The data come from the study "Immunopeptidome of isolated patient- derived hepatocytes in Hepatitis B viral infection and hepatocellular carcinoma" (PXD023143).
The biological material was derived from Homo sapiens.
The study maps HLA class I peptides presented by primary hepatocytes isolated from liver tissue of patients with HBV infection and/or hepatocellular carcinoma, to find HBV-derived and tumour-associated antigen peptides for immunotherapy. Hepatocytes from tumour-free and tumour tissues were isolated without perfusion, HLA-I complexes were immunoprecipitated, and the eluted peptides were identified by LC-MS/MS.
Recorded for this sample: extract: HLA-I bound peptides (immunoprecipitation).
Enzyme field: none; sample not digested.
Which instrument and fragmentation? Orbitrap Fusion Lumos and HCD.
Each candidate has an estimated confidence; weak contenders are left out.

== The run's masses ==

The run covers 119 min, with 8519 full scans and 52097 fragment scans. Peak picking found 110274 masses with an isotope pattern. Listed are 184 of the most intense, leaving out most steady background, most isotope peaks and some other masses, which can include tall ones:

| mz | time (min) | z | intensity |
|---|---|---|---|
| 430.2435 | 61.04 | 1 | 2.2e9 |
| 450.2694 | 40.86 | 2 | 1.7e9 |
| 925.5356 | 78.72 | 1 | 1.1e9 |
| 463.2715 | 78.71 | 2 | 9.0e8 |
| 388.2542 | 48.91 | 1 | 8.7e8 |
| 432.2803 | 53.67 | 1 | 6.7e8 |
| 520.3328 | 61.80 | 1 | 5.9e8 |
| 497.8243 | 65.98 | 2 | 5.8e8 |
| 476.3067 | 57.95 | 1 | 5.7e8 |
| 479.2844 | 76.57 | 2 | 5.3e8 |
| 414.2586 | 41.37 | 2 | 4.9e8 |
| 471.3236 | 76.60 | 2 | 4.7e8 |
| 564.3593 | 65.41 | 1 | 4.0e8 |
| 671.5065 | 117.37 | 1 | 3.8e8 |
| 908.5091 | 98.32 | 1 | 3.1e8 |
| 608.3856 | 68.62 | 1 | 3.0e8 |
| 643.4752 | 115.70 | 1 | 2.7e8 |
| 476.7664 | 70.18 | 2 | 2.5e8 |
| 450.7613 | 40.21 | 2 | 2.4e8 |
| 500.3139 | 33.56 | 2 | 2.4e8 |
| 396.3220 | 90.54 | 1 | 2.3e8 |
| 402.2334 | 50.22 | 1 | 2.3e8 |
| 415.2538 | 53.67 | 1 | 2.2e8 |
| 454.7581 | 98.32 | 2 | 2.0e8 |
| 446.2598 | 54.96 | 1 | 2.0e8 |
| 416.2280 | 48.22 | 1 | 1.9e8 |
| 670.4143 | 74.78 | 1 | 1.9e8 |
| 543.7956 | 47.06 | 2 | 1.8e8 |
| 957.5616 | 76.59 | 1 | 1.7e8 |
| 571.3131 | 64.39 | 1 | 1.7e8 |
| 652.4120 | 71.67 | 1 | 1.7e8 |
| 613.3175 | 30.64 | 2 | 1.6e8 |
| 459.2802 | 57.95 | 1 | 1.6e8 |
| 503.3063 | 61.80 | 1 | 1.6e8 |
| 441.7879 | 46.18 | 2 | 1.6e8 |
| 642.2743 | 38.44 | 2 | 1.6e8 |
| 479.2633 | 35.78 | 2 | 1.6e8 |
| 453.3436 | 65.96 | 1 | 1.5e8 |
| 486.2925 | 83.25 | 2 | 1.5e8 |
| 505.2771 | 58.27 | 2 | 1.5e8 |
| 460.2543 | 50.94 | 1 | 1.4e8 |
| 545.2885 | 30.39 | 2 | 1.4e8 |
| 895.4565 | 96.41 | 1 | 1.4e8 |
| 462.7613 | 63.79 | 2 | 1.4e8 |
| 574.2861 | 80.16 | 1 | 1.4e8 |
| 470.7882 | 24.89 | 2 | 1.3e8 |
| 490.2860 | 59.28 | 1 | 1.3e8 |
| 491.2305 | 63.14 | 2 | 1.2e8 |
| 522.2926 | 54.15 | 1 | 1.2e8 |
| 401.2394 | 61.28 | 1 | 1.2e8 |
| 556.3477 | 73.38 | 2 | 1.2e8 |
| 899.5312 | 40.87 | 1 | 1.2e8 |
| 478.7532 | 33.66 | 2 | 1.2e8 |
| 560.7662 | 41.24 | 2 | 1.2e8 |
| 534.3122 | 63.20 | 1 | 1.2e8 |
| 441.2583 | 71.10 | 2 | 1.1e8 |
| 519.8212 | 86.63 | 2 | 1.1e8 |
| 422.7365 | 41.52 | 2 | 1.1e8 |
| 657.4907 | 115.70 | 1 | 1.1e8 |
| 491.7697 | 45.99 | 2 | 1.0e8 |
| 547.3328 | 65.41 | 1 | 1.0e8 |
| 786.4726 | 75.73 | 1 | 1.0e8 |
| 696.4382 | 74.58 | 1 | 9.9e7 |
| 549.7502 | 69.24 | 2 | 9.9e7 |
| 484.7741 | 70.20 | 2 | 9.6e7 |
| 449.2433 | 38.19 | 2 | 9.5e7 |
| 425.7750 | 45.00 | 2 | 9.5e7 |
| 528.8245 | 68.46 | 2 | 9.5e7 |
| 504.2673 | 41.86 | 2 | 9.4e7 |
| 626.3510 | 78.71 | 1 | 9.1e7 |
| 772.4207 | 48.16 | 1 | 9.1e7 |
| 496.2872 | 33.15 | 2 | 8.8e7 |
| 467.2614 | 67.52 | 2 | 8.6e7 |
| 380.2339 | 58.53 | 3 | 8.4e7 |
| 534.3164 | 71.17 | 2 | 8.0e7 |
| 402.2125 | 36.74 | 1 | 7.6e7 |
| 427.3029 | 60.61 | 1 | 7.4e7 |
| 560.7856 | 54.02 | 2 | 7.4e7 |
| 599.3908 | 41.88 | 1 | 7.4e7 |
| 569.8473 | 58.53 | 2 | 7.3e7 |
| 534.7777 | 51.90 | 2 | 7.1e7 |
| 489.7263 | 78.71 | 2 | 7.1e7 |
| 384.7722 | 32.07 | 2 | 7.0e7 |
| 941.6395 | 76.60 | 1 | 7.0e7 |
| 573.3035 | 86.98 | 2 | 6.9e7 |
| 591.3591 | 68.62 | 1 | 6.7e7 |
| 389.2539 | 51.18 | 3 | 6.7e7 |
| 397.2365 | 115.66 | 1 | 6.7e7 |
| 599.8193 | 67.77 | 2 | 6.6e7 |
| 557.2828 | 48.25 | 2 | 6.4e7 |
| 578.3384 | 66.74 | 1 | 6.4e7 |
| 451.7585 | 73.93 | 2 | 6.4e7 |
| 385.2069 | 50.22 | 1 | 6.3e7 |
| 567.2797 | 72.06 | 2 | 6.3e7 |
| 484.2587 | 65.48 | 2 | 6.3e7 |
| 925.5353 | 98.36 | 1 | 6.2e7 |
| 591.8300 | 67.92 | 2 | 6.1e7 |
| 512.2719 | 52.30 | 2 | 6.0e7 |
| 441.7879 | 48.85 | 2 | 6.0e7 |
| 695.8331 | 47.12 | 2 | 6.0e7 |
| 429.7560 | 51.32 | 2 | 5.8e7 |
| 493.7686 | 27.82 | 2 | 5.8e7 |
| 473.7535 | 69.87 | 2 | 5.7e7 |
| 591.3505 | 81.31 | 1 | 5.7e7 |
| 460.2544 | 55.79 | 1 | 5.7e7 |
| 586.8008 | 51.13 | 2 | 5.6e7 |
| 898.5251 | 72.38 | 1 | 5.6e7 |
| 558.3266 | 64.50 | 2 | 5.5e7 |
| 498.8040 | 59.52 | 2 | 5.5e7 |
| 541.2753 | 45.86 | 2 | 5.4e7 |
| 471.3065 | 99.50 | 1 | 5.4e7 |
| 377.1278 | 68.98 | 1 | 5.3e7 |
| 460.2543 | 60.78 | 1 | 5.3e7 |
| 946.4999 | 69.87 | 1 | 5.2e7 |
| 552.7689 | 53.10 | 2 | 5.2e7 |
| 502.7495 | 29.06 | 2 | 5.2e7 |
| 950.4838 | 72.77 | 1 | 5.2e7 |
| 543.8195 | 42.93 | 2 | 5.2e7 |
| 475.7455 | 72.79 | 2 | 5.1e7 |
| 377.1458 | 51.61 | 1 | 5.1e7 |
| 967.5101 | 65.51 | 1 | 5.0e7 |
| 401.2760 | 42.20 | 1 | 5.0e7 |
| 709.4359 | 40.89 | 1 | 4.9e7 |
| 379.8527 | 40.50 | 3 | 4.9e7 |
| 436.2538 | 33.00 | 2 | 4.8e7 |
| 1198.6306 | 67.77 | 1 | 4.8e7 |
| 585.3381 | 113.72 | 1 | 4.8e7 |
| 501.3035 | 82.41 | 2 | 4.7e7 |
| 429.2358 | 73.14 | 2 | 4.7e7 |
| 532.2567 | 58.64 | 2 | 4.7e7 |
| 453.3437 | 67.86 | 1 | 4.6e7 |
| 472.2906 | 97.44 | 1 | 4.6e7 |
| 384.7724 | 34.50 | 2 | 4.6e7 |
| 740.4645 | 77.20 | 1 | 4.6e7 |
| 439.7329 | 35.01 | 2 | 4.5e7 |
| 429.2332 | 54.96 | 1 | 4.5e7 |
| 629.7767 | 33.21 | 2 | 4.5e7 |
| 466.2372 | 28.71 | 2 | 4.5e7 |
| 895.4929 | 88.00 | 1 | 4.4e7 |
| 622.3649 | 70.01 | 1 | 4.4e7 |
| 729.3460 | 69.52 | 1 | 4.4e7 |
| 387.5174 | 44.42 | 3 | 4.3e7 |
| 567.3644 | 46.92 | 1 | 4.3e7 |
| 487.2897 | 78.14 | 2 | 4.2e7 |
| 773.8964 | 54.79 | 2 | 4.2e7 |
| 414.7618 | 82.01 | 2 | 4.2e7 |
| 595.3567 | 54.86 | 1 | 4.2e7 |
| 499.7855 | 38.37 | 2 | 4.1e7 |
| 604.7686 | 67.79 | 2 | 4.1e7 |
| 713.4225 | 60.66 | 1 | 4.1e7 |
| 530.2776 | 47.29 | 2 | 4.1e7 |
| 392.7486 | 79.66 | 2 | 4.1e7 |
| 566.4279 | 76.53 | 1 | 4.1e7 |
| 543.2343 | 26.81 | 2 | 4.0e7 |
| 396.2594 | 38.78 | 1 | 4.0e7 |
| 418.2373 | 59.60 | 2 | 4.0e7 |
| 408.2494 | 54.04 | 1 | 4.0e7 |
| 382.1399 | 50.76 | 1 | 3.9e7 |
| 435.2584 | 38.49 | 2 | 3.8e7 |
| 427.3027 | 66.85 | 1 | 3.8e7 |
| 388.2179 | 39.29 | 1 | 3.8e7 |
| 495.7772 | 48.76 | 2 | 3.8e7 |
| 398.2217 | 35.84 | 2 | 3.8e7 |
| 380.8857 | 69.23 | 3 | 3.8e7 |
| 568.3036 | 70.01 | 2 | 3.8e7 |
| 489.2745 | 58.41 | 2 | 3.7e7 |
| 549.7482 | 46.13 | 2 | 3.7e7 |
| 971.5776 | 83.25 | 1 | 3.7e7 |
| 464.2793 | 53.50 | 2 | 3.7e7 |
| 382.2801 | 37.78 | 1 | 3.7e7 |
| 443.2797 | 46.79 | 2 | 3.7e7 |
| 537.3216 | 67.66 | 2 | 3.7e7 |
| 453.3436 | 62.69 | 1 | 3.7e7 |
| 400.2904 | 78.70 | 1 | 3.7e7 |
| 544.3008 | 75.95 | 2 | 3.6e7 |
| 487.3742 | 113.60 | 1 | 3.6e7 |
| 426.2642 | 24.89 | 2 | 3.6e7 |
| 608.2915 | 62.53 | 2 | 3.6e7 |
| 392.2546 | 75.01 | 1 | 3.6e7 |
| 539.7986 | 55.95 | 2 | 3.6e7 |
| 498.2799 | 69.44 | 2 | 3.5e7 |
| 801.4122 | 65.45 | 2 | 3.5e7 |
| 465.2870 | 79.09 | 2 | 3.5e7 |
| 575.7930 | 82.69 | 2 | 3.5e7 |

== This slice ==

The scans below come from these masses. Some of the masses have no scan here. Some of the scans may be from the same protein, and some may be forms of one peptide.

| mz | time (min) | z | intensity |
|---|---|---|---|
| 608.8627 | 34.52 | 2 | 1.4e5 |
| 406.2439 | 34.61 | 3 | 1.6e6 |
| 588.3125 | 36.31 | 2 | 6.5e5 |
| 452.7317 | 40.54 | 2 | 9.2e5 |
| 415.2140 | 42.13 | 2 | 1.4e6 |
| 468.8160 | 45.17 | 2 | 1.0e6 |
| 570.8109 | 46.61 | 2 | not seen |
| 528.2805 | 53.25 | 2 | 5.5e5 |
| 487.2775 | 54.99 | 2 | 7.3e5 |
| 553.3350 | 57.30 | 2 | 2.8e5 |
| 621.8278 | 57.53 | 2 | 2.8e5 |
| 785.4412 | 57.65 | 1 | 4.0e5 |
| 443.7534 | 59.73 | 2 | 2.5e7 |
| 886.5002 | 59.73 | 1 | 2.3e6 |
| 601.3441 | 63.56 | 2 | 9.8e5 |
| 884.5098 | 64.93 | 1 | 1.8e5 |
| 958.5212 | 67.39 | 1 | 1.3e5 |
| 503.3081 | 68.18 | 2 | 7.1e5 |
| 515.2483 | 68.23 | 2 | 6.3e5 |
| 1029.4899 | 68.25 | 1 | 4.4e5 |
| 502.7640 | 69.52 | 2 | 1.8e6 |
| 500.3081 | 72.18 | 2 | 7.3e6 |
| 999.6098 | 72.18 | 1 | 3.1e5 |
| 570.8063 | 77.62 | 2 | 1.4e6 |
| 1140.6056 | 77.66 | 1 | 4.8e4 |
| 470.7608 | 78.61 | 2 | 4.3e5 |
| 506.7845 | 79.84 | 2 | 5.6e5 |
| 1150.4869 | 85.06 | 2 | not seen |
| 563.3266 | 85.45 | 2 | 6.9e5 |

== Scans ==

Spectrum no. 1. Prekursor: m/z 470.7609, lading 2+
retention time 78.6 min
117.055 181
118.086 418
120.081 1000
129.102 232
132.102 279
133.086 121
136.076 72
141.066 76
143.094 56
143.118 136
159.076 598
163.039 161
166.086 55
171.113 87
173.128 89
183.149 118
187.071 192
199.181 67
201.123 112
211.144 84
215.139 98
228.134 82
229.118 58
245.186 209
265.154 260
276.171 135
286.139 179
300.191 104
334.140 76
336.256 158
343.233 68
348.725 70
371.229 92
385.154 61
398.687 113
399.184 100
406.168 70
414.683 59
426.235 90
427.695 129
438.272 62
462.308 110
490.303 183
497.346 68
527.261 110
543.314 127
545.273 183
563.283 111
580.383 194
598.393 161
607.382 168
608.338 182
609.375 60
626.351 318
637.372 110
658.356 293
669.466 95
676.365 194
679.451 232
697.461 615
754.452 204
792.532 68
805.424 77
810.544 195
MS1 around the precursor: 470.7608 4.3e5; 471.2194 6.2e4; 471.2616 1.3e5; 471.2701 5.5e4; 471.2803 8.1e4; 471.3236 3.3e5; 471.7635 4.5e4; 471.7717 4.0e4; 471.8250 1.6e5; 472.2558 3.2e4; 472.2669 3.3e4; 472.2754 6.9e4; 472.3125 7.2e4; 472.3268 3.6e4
Candidates:
1. DAFKTLFV - 99%
Protein: U1 small nuclear ribonucleoprotein 70 kDa (SNRNP70, P08621)
What each peak is: 118.086 y1; 265.154 y2; 607.382 y5; 754.452 y6; 187.071 b2; 334.140 b3; 563.283 b5; 676.365 b6; 545.273 b5-H2O; 658.356 b6-H2O; 805.424 b7-H2O; 159.076 a2; 343.233 int. KTL; 490.303 int. FKTL; 120.081 imm(F)

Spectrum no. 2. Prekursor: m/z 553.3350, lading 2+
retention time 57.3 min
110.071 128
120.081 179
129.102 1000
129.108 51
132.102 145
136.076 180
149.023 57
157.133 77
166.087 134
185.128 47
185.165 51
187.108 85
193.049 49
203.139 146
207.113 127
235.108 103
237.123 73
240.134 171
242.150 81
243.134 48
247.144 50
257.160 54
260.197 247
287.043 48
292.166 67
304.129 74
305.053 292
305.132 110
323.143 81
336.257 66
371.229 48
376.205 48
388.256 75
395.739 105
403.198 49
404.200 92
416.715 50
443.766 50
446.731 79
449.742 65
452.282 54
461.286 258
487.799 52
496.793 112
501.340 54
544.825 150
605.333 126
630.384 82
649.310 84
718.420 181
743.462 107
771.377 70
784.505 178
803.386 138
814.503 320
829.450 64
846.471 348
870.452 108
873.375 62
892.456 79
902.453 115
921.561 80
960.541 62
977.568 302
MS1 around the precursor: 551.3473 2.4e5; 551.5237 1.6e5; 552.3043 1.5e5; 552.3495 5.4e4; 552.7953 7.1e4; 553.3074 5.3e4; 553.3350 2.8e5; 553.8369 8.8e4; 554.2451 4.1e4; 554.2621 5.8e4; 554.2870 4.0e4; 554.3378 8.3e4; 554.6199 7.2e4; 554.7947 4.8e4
Candidates:
1. KYALELQKL - 99%
Protein: Alkaline phosphatase, tissue-nonspecific isozyme (ALPL, P05186)
What each peak is: 132.102 y1; 260.197 y2; 388.256 y3; 501.340 y4; 630.384 y5; 743.462 y6; 814.503 y7; 977.568 y8; 292.166 b2; 605.333 b5; 718.420 b6; 846.471 b7; 371.229 y3-NH3; 960.541 y8-NH3; 829.450 b7-NH3; 544.825 prec-NH3²⁺; 136.076 imm(Y)

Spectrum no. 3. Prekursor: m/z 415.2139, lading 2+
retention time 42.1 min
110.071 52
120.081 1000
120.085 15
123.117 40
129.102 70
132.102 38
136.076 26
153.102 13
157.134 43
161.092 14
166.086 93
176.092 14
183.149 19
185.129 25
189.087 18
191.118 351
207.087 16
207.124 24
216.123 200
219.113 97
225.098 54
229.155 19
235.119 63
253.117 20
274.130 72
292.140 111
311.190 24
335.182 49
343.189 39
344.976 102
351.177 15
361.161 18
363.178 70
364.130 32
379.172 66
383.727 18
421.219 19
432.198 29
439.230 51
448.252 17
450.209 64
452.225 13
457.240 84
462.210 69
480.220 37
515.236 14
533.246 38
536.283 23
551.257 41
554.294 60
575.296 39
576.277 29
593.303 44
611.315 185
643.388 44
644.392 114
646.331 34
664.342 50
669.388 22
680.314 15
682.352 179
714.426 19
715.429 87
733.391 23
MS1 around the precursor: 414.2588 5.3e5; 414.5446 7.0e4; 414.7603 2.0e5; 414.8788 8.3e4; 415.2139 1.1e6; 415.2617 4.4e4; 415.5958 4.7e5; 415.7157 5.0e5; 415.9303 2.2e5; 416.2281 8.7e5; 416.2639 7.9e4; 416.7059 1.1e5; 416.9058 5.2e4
Candidates:
1. FAGPHSTL - 99%
Protein: Sorting nexin-8 (SNX8, Q9Y5X2)
What each peak is: 132.102 y1; 457.240 y4; 554.294 y5; 611.315 y6; 682.352 y7; 219.113 b2; 439.230 y4-H2O; 536.283 y5-H2O; 593.303 y6-H2O; 664.342 y7-H2O; 680.314 b7-H2O; 191.118 a2; 161.092 int. ST-CO; 189.087 int. ST; 207.087 int. HS-H2O; 207.124 int. PH-CO; 225.098 int. HS; 235.119 int. PH; 292.140 int. GPH; 363.178 int. AGPH; 379.172 int. GPHS; 110.071 imm(H); 120.081 imm(F)

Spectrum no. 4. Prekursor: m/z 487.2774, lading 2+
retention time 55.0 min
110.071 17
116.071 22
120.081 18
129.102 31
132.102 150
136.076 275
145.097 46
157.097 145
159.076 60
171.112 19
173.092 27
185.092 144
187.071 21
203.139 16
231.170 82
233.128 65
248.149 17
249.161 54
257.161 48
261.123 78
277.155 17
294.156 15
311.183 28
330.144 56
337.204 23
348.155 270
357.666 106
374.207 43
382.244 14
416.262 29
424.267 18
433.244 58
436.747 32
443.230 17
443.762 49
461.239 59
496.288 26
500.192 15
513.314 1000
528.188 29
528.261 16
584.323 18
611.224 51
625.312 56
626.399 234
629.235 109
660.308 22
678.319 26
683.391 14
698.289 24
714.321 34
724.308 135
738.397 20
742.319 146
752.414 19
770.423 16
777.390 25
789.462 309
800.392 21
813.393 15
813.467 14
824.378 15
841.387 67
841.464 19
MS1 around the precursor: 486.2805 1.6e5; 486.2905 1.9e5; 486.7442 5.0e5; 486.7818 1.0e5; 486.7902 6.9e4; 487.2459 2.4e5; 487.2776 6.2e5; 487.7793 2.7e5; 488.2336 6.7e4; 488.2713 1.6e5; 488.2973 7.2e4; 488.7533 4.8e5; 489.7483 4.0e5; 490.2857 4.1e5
Candidates:
1. SPYLPGRLA - 99%
Protein: Peroxisomal targeting signal 2 receptor (PEX7, O00628)
What each peak is: 203.139 y2; 416.262 y4; 513.314 y5; 257.161 y5²⁺; 626.399 y6; 789.462 y7; 443.762 y8²⁺; 185.092 b2; 348.155 b3; 461.239 b4; 496.288 y5-NH3; 330.144 b3-H2O; 443.230 b4-H2O; 157.097 a2; 433.244 a4; 233.128 int. PY-CO; 249.161 int. YL-CO; 261.123 int. PY; 277.155 int. YL; 311.183 int. PGR; 374.207 int. PYL; 424.267 int. LPGR; 136.076 imm(Y)

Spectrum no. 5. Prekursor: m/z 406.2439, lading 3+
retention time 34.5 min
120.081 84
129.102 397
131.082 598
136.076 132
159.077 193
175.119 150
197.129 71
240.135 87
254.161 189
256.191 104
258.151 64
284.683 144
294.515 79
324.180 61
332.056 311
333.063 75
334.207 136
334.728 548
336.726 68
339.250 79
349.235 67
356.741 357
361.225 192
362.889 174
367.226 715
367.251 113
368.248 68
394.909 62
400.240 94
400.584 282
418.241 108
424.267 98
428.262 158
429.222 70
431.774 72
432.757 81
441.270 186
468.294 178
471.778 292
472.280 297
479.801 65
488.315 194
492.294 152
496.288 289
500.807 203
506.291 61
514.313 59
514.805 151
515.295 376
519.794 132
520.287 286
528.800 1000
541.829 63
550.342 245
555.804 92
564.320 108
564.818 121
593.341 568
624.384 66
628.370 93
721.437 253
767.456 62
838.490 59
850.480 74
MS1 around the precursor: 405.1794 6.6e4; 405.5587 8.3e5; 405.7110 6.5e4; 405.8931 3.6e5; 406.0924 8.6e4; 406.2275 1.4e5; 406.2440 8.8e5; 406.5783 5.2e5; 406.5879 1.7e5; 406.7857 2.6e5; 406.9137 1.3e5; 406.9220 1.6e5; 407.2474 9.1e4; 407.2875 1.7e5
Candidates:
1. RPLEKTRFVA - 99%
Protein: Dynein axonemal assembly factor 9 (DNAAF9, Q5TEA3)
What each peak is: 492.294 y4; 593.341 y5; 721.437 y6; 361.225 y6²⁺; 850.480 y7; 254.161 b2; 496.288 b4; 624.384 b5; 441.270 b7²⁺; 514.805 b8²⁺; 349.235 b3-H2O; 175.119 b3-H2O²⁺; 240.135 b4-NH3²⁺; 432.757 b7-NH3²⁺; 506.291 b8-NH3²⁺; 339.250 a3; 468.294 a4; 400.240 prec-H2O³⁺; 472.280 int. LEKT; 515.295 int. EKTR; 120.081 imm(F)

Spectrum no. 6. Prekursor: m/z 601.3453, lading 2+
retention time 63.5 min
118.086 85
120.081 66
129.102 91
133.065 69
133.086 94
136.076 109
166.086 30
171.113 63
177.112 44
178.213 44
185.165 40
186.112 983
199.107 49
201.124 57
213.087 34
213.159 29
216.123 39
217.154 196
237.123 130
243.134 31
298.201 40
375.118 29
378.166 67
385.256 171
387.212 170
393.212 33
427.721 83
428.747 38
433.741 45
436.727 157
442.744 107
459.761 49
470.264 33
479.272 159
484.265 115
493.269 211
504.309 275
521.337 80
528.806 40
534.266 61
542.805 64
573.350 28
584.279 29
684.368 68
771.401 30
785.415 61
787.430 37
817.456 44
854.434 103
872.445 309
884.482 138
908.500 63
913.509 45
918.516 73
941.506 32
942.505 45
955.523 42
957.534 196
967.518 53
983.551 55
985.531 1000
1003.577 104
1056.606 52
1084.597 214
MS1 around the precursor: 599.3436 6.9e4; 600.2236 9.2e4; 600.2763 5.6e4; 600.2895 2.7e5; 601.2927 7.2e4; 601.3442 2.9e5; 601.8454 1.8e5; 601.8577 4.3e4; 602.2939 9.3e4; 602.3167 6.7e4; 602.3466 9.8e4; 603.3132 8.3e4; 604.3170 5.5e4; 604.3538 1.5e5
Candidates:
1. TPSERITSLVV - 98%
Protein: Vacuolar protein sorting-associated protein 18 homolog (VPS18, Q9P253)
What each peak is: 118.086 y1; 217.154 y2; 1003.577 y9; 199.107 b2; 684.368 b6; 785.415 b7; 393.212 b7²⁺; 872.445 b8; 436.727 b8²⁺; 985.531 b9; 493.269 b9²⁺; 1084.597 b10; 542.805 b10²⁺; 854.434 b8-H2O; 427.721 b8-H2O²⁺; 967.518 b9-H2O; 484.265 b9-H2O²⁺; 171.113 a2; 957.534 a9; 1056.606 a10; 185.165 int. LV-CO; 201.124 int. SL; 213.159 int. LV

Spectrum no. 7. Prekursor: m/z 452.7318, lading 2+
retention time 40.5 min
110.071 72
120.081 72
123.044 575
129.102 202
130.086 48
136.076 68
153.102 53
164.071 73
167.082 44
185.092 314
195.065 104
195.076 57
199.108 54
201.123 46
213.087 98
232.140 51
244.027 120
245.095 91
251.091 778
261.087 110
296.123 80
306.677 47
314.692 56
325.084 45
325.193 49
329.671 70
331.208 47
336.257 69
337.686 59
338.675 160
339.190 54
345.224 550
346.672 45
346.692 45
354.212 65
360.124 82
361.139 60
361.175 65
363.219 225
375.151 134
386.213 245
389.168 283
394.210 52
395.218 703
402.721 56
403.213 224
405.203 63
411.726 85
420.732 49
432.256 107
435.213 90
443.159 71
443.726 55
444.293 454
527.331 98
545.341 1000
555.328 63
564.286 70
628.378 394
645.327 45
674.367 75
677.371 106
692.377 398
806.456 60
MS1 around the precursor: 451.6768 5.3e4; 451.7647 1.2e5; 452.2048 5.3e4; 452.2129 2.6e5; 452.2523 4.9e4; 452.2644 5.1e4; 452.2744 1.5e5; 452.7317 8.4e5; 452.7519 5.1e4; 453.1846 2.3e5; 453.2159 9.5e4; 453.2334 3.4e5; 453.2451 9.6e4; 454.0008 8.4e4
Candidates:
1. DPM[Oxidation]TVGRI - 99%
Protein: ETS domain-containing protein Elk-4 (ELK4, P28324)
What each peak is: 345.224 y3; 444.293 y4; 545.341 y5; 692.377 y6; 346.692 y6²⁺; 395.218 y7²⁺; 213.087 b2; 360.124 b3; 527.331 y5-H2O; 628.378 y6-CH4SO; 674.367 y6-H2O; 314.692 y6-CH4SO²⁺; 337.686 y6-H2O²⁺; 363.219 y7-CH4SO²⁺; 386.213 y7-H2O²⁺; 195.076 b2-H2O; 296.123 b3-CH4SO; 443.159 b4-H2O; 185.092 a2; 420.732 prec-CH4SO²⁺; 443.726 prec-H2O²⁺; 201.123 int. TV; 245.095 int. PM[Oxidation]

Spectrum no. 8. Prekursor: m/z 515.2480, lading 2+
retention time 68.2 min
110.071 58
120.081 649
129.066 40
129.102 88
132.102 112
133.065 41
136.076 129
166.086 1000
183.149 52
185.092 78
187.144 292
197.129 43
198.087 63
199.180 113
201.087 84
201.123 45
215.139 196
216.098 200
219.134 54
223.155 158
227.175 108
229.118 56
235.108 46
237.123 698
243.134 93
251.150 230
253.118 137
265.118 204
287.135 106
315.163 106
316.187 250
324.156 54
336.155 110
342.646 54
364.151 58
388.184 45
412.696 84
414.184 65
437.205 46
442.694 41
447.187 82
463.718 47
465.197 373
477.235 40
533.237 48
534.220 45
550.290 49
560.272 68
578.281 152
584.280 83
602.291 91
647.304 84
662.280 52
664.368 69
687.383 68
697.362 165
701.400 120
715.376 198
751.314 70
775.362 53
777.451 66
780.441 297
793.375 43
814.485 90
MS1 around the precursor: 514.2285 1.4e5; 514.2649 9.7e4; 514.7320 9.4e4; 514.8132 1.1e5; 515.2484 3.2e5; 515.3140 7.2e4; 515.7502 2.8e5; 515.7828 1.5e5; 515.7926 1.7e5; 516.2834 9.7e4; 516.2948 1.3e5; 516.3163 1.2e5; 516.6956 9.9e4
Candidates:
1. TYAEISQAF - 99%
Protein: Solute carrier family 2, facilitated glucose transporter member 9 (SLC2A9, Q9NRM0)
What each peak is: 166.086 y1; 237.123 y2; 265.118 b2; 336.155 b3; 465.197 b4; 578.281 b5; 793.375 b7; 447.187 b4-H2O; 560.272 b5-H2O; 647.304 b6-H2O; 775.362 b7-H2O; 437.205 a4; 550.290 a5; 198.087 int. SQ-H2O; 201.087 int. AE; 201.123 int. IS; 215.139 int. EI-CO; 216.098 int. SQ; 235.108 int. YA; 243.134 int. EI; 287.135 int. SQA; 364.151 int. YAE; 477.235 int. YAEI; 120.081 imm(F); 136.076 imm(Y)

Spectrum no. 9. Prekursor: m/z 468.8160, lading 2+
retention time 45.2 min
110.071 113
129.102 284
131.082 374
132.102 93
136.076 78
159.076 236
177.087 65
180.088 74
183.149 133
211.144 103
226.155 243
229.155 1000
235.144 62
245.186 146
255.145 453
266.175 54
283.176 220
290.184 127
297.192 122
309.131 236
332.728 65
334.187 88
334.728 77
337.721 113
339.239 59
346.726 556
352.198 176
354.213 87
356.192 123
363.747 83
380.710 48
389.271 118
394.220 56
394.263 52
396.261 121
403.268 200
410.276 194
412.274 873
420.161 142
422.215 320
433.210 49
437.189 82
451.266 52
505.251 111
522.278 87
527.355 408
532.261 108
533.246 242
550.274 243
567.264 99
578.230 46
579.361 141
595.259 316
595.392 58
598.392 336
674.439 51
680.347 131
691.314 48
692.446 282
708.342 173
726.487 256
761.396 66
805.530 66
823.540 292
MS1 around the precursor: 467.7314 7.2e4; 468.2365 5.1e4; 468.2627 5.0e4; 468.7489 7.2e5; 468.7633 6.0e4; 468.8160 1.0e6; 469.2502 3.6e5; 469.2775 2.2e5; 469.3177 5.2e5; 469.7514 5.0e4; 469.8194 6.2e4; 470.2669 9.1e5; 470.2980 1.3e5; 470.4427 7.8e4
Candidates:
1. IPKAPGKII - 99%
Protein: Myomesin-1 (MYOM1, P52179)
What each peak is: 132.102 y1; 245.186 y2; 527.355 y5; 598.392 y6; 726.487 y7; 363.747 y7²⁺; 823.540 y8; 412.274 y8²⁺; 211.144 b2; 339.239 b3; 410.276 b4; 692.446 b7; 346.726 b7²⁺; 805.530 b8; 403.268 b8²⁺; 674.439 b7-H2O; 337.721 b7-H2O²⁺; 394.263 b8-H2O²⁺; 183.149 a2; 283.176 int. PGK; 297.192 int. PKA; 354.213 int. KAPG; 396.261 int. PGKI; 451.266 int. PKAPG; 579.361 int. PKAPGK

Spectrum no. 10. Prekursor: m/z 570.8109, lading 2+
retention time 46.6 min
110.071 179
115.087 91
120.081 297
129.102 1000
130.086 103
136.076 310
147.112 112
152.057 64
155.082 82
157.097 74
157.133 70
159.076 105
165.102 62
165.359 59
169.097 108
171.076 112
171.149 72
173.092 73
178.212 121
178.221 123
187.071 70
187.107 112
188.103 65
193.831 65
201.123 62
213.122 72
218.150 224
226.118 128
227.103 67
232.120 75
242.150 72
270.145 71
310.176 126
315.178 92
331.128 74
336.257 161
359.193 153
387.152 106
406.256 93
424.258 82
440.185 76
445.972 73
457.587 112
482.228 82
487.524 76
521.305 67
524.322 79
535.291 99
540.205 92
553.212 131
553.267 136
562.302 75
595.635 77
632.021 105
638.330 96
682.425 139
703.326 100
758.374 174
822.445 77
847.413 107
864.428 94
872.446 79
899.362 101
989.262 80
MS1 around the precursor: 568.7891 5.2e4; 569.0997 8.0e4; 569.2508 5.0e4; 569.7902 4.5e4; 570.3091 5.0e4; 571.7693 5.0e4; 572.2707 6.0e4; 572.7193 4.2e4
Candidates: unknown

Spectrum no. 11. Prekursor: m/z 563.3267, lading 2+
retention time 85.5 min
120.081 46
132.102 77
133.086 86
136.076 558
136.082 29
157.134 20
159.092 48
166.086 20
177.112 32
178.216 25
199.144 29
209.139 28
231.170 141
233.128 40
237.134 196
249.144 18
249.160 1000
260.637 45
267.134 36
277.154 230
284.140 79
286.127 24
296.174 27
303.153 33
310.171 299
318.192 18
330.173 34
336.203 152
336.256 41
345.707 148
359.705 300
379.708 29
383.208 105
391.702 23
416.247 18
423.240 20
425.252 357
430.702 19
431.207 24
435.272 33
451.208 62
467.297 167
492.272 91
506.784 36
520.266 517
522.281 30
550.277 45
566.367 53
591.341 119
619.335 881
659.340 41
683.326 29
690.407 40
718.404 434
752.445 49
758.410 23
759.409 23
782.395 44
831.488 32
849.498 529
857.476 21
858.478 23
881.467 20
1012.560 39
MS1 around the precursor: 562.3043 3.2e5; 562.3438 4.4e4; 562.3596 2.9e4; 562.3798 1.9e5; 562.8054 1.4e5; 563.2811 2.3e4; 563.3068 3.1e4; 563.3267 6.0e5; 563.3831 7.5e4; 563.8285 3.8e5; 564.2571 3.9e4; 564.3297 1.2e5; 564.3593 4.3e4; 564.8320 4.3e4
Candidates:
1. IYPWVHVVI - 99%
Protein: BLOC-2 complex member HPS3 (HPS3, Q969F9)
What each peak is: 132.102 y1; 231.170 y2; 467.297 y4; 566.367 y5; 752.445 y6; 849.498 y7; 425.252 y7²⁺; 1012.560 y8; 506.784 y8²⁺; 277.154 b2; 249.160 a2; 199.144 int. VV; 209.139 int. VH-CO; 237.134 int. VH; 284.140 int. PW; 336.203 int. VHV; 383.208 int. PWV; 435.272 int. VHVV; 520.266 int. PWVH; 522.281 int. WVHV; 619.335 int. PWVHV; 718.404 int. PWVHVV; 136.076 imm(Y); 159.092 imm(W)

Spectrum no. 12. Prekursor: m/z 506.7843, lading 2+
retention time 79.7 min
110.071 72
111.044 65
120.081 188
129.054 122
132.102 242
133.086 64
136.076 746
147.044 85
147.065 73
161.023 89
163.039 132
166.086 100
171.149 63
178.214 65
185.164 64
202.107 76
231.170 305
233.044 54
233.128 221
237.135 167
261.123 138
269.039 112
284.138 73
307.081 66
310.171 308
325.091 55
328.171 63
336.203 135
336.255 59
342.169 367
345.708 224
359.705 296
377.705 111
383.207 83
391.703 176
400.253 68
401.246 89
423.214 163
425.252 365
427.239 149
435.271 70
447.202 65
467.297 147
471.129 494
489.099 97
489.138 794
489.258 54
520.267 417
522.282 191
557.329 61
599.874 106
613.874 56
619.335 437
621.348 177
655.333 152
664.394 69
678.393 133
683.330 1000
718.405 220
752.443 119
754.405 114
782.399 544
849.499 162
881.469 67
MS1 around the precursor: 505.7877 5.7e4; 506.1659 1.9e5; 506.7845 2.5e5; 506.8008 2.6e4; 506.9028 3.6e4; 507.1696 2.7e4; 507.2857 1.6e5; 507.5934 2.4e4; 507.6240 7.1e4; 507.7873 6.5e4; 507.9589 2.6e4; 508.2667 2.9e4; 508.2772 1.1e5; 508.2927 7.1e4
Relative to scan 11, the neutral mass is about 113.08 Da lighter. Recurring here: that scan's y1, y2, y4, y6, y7 and y7²⁺.
Candidates:
1. YPWVHVVI - 99%
Protein: BLOC-2 complex member HPS3 (HPS3, Q969F9)
What each peak is: 132.102 y1; 231.170 y2; 467.297 y4; 752.443 y6; 849.499 y7; 425.252 y7²⁺; 261.123 b2; 447.202 b3; 683.330 b5; 342.169 b5²⁺; 782.399 b6; 391.703 b6²⁺; 881.469 b7; 233.128 a2; 655.333 a5; 754.405 a6; 336.203 int. VHV; 383.207 int. PWV; 423.214 int. WVH; 435.271 int. VHVV; 520.267 int. PWVH; 522.282 int. WVHV; 619.335 int. PWVHV; 718.405 int. PWVHVV; 110.071 imm(H); 136.076 imm(Y)

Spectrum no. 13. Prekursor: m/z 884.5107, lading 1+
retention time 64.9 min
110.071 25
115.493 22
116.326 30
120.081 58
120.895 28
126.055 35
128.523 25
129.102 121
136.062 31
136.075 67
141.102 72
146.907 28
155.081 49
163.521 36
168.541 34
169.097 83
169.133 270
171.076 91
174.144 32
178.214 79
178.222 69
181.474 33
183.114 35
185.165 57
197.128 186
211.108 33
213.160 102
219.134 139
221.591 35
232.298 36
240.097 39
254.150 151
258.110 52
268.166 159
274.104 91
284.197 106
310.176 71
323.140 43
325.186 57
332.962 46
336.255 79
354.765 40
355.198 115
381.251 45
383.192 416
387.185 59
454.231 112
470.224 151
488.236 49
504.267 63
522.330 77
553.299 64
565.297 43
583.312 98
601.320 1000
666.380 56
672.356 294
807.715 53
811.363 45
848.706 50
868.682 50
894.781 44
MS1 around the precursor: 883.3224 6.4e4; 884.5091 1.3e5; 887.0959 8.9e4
Candidates:
1. VIAPVGESL - 98%
Protein: DnaJ homolog subfamily C member 15 (DNAJC15, Q9Y5T4)
What each peak is: 219.134 y2; 504.267 y5; 601.320 y6; 672.356 y7; 213.160 b2; 284.197 b3; 381.251 b4; 666.380 b7; 387.185 y4-H2O; 583.312 y6-H2O; 185.165 a2; 254.150 int. PVG; 268.166 int. APV; 274.104 int. GES; 325.186 int. APVG; 383.192 int. PVGE; 470.224 int. PVGES

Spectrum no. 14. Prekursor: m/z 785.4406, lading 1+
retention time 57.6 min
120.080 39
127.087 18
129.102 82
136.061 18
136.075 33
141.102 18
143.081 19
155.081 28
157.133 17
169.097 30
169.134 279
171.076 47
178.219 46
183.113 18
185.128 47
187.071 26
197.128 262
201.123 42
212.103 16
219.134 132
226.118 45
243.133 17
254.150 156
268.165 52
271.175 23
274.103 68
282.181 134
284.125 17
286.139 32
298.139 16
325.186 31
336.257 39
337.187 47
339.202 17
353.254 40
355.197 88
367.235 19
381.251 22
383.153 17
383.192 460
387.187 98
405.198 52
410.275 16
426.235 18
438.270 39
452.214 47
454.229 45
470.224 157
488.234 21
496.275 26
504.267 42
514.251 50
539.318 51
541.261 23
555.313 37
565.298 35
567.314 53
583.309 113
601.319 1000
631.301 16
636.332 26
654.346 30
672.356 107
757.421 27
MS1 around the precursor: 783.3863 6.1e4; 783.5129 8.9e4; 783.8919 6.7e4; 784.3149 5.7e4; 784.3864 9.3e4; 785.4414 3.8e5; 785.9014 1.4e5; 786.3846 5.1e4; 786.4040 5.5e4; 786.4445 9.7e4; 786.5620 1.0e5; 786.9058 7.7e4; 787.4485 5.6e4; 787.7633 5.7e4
Against scan 13, the neutral mass is about 99.07 Da lighter. Shared peaks include that scan's y2, y5, y6 and y7. Shifted by that mass: scan 13's b3 to 185.128 (b2 here), b4 to 282.181 (b3 here), b7 to 567.314 (b6 here).
Candidates:
1. IAPVGESL - 99%
Protein: DnaJ homolog subfamily C member 15 (DNAJC15, Q9Y5T4)
What each peak is: 219.134 y2; 405.198 y4; 504.267 y5; 601.319 y6; 672.356 y7; 185.128 b2; 282.181 b3; 381.251 b4; 438.270 b5; 567.314 b6; 654.346 b7; 201.123 y2-H2O; 387.187 y4-H2O; 583.309 y6-H2O; 636.332 b7-H2O; 157.133 a2; 353.254 a4; 410.275 a5; 539.318 a6; 141.102 int. AP-CO; 169.097 int. AP; 169.134 int. PV-CO; 187.071 int. GE; 197.128 int. PV; 254.150 int. PVG; 268.165 int. APV; 274.103 int. GES; 286.139 int. VGE; 325.186 int. APVG; 383.192 int. PVGE; 470.224 int. PVGES

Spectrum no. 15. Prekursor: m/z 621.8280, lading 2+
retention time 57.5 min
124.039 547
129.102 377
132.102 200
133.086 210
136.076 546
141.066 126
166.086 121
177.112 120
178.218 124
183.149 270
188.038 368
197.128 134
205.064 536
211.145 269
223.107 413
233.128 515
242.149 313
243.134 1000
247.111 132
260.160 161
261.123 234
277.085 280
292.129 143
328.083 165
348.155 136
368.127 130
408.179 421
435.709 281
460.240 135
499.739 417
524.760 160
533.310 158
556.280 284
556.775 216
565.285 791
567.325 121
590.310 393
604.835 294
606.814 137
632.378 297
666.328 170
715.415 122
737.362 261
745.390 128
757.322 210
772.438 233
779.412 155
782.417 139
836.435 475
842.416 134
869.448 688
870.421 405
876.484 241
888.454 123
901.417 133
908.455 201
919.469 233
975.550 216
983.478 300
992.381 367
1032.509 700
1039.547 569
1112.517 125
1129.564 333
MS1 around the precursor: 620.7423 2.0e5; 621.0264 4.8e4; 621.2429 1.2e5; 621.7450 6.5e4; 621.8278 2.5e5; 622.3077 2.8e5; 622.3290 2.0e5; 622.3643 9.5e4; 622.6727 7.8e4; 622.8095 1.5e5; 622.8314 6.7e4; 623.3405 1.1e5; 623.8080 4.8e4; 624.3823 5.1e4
Candidates:
1. IPYSSQGHLQI - 99%
Protein: Dynein axonemal assembly factor 9 (DNAAF9, Q5TEA3)
What each peak is: 132.102 y1; 260.160 y2; 567.325 y5; 782.417 y7; 869.448 y8; 1032.509 y9; 1129.564 y10; 565.285 y10²⁺; 211.145 b2; 435.709 b8²⁺; 556.280 b10²⁺; 242.149 y2-H2O; 243.134 y2-NH3; 556.775 y10-NH3²⁺; 183.149 a2; 348.155 int. PYS; 136.076 imm(Y)

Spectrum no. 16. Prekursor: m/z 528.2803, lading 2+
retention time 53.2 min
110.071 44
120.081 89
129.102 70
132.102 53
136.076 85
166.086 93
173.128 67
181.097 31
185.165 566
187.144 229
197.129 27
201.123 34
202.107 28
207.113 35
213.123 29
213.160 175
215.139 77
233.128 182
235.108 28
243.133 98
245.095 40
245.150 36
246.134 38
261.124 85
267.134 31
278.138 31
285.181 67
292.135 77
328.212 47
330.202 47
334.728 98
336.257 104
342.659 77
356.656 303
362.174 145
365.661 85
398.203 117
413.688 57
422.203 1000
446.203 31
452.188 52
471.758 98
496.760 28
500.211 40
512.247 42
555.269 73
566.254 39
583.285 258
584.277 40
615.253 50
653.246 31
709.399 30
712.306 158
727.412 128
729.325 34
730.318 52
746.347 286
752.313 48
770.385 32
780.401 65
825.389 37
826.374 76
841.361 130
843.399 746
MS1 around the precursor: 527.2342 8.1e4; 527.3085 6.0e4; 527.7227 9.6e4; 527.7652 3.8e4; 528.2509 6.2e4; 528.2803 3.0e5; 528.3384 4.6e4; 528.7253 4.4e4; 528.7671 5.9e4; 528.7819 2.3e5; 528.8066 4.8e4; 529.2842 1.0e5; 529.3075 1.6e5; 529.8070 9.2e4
Candidates:
1. VIPYANHEL - 99%
Protein: BLOC-2 complex member HPS3 (HPS3, Q969F9)
What each peak is: 132.102 y1; 398.203 y3; 512.247 y4; 583.285 y5; 746.347 y6; 843.399 y7; 422.203 y7²⁺; 213.160 b2; 243.133 y2-H2O; 566.254 y5-NH3; 729.325 y6-NH3; 825.389 y7-H2O; 826.374 y7-NH3; 413.688 y7-NH3²⁺; 185.165 a2; 207.113 int. YA-CO; 233.128 int. PY-CO; 235.108 int. YA; 261.124 int. PY; 446.203 int. PYAN; 452.188 int. ANHE; 712.306 int. PYANHE; 110.071 imm(H); 136.076 imm(Y)

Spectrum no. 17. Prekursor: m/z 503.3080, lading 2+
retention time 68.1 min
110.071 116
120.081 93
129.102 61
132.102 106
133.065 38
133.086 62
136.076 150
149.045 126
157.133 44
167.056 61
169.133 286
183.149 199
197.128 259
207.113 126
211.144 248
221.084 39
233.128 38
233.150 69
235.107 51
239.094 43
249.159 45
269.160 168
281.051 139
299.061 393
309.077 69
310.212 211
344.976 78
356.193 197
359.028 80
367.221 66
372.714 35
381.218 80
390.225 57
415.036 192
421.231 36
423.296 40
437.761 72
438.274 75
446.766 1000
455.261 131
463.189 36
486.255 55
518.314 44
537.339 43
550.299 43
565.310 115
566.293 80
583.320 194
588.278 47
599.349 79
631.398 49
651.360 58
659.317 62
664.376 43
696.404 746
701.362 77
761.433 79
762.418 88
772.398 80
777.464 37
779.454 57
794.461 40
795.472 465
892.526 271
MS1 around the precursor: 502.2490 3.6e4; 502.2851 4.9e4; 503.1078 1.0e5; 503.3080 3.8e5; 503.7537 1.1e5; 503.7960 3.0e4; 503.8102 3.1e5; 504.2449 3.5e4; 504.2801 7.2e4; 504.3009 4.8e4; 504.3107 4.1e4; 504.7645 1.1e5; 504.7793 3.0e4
Candidates:
1. LPVLQVSHI - 99%
Protein: Protein NOXP20 (FAM114A1, Q8IWE2)
What each peak is: 132.102 y1; 269.160 y2; 356.193 y3; 455.261 y4; 583.320 y5; 696.404 y6; 795.472 y7; 892.526 y8; 446.766 y8²⁺; 211.144 b2; 310.212 b3; 423.296 b4; 437.761 b8²⁺; 565.310 y5-H2O; 566.293 y5-NH3; 777.464 y7-H2O; 183.149 a2; 169.133 int. PV-CO; 197.128 int. PV; 438.274 int. PVLQ; 537.339 int. PVLQV; 110.071 imm(H)

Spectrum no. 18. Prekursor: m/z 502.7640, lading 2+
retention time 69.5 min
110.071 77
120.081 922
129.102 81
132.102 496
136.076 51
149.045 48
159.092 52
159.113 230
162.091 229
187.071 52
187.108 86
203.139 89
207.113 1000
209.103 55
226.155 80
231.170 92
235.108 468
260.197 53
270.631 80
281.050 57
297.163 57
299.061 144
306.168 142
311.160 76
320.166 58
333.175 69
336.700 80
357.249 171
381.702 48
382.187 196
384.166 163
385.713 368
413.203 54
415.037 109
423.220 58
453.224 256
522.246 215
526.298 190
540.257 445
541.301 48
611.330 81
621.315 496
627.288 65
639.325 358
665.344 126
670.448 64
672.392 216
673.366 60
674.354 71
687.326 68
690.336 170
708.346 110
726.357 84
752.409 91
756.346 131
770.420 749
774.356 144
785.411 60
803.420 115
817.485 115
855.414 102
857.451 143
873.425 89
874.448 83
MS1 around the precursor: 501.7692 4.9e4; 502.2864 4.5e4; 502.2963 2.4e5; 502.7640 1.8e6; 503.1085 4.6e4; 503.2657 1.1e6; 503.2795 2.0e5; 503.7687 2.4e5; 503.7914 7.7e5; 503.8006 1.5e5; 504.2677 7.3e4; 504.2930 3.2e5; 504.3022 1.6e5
Candidates:
1. FSPFHASVL - 99%
Protein: Peroxisomal targeting signal 2 receptor (PEX7, O00628)
What each peak is: 132.102 y1; 231.170 y2; 526.298 y5; 673.366 y6; 770.420 y7; 385.713 y7²⁺; 857.451 y8; 235.108 b2; 687.326 b6; 774.356 b7; 873.425 b8; 752.409 y7-H2O; 756.346 b7-H2O; 855.414 b8-H2O; 207.113 a2; 159.113 int. SV-CO; 187.108 int. SV; 209.103 int. HA; 382.187 int. PFH; 453.224 int. PFHA; 540.257 int. PFHAS; 639.325 int. PFHASV; 110.071 imm(H); 120.081 imm(F)

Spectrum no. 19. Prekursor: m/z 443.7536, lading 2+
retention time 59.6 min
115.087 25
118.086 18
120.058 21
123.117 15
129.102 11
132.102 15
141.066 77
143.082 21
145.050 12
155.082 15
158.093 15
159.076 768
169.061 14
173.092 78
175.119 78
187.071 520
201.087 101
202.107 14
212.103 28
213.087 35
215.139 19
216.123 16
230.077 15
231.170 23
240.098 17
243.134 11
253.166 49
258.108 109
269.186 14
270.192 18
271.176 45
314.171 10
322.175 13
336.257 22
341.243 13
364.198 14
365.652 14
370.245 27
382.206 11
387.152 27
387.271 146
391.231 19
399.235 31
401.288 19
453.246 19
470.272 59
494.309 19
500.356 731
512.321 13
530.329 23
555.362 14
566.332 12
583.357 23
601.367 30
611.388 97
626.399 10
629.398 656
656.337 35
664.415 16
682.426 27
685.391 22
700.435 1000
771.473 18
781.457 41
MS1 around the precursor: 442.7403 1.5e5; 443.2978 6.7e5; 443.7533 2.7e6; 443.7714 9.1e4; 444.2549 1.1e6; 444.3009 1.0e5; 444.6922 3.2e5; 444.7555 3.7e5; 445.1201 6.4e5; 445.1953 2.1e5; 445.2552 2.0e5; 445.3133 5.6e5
Candidates:
1. DAAEIRLV - 99%
Protein: Nucleolin (NCL, P19338)
What each peak is: 118.086 y1; 231.170 y2; 387.271 y3; 500.356 y4; 629.398 y5; 700.435 y6; 771.473 y7; 187.071 b2; 258.108 b3; 387.152 b4; 656.337 b6; 370.245 y3-NH3; 611.388 y5-H2O; 682.426 y6-H2O; 169.061 b2-H2O; 240.098 b3-H2O; 159.076 a2; 115.087 int. AA-CO; 143.082 int. AA; 173.092 int. AE-CO; 201.087 int. AE; 215.139 int. EI-CO; 243.134 int. EI; 270.192 int. IR; 314.171 int. AEI; 399.235 int. EIR; 470.272 int. AEIR; 512.321 int. EIRL

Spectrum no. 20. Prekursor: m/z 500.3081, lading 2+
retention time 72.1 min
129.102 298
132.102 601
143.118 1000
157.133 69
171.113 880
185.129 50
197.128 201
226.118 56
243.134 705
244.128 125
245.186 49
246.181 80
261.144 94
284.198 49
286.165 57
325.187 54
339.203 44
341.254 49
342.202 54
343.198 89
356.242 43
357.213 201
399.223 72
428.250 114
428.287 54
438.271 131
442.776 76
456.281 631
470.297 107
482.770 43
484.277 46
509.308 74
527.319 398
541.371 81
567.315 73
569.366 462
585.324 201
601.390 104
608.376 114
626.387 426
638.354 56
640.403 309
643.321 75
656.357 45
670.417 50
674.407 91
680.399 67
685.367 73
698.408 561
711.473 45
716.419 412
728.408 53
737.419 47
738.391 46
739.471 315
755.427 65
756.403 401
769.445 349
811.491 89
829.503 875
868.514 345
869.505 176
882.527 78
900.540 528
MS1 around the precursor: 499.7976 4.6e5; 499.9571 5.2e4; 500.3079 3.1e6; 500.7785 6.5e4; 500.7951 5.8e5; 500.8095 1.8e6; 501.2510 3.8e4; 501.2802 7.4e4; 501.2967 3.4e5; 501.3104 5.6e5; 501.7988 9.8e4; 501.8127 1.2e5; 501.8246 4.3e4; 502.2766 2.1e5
Candidates:
1. VALDKVIEI - 99%
Protein: Alpha-catulin (CTNNAL1, Q9UBT7)
What each peak is: 132.102 y1; 261.144 y2; 601.390 y5; 716.419 y6; 829.503 y7; 900.540 y8; 171.113 b2; 284.198 b3; 399.223 b4; 527.319 b5; 626.387 b6; 739.471 b7; 868.514 b8; 243.134 y2-H2O; 698.408 y6-H2O; 811.491 y7-H2O; 882.527 y8-H2O; 509.308 b5-H2O; 608.376 b6-H2O; 143.118 a2; 711.473 a7; 157.133 int. AL-CO; 185.129 int. AL; 244.128 int. DK; 341.254 int. KVI; 342.202 int. VIE; 343.198 int. DKV; 357.213 int. LDK; 428.250 int. ALDK; 456.281 int. LDKV; 470.297 int. KVIE

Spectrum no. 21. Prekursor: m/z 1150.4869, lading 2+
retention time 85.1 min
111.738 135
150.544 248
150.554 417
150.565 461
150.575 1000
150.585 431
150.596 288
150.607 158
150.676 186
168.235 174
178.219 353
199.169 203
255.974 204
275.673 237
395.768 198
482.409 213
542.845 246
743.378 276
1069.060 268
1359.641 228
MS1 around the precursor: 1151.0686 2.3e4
Candidates: unidentified

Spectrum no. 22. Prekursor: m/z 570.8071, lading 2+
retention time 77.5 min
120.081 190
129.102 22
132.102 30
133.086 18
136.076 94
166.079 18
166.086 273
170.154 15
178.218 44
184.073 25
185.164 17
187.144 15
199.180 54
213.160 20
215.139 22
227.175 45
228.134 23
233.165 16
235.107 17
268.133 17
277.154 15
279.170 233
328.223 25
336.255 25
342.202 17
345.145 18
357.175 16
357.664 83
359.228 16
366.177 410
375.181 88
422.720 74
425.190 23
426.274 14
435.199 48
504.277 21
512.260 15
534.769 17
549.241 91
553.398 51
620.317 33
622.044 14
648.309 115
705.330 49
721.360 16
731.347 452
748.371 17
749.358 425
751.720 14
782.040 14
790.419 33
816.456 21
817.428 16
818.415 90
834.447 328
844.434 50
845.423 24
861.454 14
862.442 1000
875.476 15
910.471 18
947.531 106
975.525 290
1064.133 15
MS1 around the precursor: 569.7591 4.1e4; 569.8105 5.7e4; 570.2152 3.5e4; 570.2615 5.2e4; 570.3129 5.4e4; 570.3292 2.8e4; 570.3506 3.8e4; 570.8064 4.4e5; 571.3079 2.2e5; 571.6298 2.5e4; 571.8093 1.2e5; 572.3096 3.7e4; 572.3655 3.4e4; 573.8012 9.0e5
Candidates:
1. RYDNVTILF - 99%
Protein: Guanylate cyclase soluble subunit beta-1 (GUCY1B1, Q02153)
What each peak is: 166.086 y1; 279.170 y2; 435.199 b3; 549.241 b4; 648.309 b5; 749.358 b6; 375.181 b6²⁺; 862.442 b7; 975.525 b8; 731.347 b6-H2O; 366.177 b6-H2O²⁺; 844.434 b7-H2O; 422.720 b7-H2O²⁺; 620.317 a5; 721.360 a6; 834.447 a7; 947.531 a8; 187.144 int. TI-CO; 199.180 int. IL-CO; 215.139 int. TI; 227.175 int. IL; 328.223 int. TIL; 120.081 imm(F); 136.076 imm(Y)

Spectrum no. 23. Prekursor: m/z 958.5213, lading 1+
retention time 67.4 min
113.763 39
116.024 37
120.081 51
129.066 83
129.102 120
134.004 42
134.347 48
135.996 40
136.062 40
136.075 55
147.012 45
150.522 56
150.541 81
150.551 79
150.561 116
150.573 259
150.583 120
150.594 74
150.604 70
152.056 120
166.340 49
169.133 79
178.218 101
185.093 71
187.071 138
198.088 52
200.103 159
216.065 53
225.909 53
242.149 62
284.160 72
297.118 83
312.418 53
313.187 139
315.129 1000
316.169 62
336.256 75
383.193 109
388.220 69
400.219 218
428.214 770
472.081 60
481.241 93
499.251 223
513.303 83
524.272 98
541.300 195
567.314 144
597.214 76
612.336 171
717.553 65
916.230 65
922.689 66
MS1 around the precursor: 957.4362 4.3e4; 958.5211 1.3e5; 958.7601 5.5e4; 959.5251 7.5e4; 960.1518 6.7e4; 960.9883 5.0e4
Candidates:
1. DAQLIAQSI - 85%
2. another sequence or form - 15%
Protein: Amyloid-beta A4 precursor protein-binding family A member 1 (APBA1, Q02410) (or a close relative)
What each peak is: 187.071 b2; 315.129 b3; 428.214 b4; 541.300 b5; 612.336 b6; 400.219 y4-H2O; 513.303 y5-H2O; 524.272 b5-NH3; 200.103 int. AQ; 242.149 int. QL; 313.187 int. AQL

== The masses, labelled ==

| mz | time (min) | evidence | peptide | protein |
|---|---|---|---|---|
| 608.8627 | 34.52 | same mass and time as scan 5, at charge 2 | RPLEKTRFVA | DNAAF9 |
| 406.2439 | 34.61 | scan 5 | RPLEKTRFVA | DNAAF9 |
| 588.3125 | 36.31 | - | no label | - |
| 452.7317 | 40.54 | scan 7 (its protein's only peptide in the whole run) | DPM[Oxidation]TVGRI | ELK4 (rests on one peptide) |
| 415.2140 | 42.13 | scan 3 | FAGPHSTL | SNX8 |
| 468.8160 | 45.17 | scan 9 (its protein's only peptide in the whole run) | IPKAPGKII | MYOM1 (rests on one peptide) |
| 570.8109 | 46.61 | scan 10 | no label | - |
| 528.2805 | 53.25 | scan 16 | VIPYANHEL | HPS3 |
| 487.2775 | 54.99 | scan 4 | SPYLPGRLA | PEX7 |
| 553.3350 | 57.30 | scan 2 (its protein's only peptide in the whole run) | KYALELQKL | ALPL (rests on one peptide) |
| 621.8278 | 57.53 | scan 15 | IPYSSQGHLQI | DNAAF9 |
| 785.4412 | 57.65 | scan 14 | IAPVGESL | DNAJC15 |
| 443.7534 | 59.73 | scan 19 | DAAEIRLV | NCL |
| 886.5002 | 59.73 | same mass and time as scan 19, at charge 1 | DAAEIRLV | NCL |
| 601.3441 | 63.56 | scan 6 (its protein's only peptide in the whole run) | TPSERITSLVV | VPS18 (rests on one peptide) |
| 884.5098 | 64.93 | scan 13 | VIAPVGESL | DNAJC15 |
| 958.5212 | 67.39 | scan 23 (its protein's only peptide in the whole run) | DAQLIAQSI | APBA1 (or a close relative) (rests on one peptide) |
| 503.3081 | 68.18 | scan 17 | LPVLQVSHI | FAM114A1 |
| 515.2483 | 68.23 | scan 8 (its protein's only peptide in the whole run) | TYAEISQAF | SLC2A9 (rests on one peptide) |
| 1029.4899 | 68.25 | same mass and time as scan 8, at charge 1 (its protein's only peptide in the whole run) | TYAEISQAF | SLC2A9 (rests on one peptide) |
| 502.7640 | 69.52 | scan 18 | FSPFHASVL | PEX7 |
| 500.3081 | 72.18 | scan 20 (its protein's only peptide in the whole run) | VALDKVIEI | CTNNAL1 (rests on one peptide) |
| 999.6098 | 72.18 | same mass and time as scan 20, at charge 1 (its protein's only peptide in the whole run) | VALDKVIEI | CTNNAL1 (rests on one peptide) |
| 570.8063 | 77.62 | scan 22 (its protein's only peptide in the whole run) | RYDNVTILF | GUCY1B1 (rests on one peptide) |
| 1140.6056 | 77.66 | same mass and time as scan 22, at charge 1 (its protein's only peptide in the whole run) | RYDNVTILF | GUCY1B1 (rests on one peptide) |
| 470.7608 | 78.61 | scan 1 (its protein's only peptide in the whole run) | DAFKTLFV | SNRNP70 (rests on one peptide) |
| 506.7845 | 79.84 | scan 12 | YPWVHVVI | HPS3 |
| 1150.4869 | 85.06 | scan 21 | no label | - |
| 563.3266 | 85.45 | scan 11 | IYPWVHVVI | HPS3 |

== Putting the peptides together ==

- Scans 4 and 18: 2 peptides of Peroxisomal targeting signal 2 receptor (PEX7, O00628). These scans cover residues 25-33 and 250-258 of its 323 residues.
- Scans 5 and 15: 2 peptides of Dynein axonemal assembly factor 9 (DNAAF9, Q5TEA3). These scans cover residues 163-173 and 981-990 of its 1177 residues.
- Scans 11, 12 and 16: 3 peptides of BLOC-2 complex member HPS3 (HPS3, Q969F9). These scans cover residues 837-845 and 919-927 of its 1004 residues.
- Scans 13 and 14: 2 peptides of DnaJ homolog subfamily C member 15 (DNAJC15, Q9Y5T4). These scans cover residues 6-14 of its 150 residues.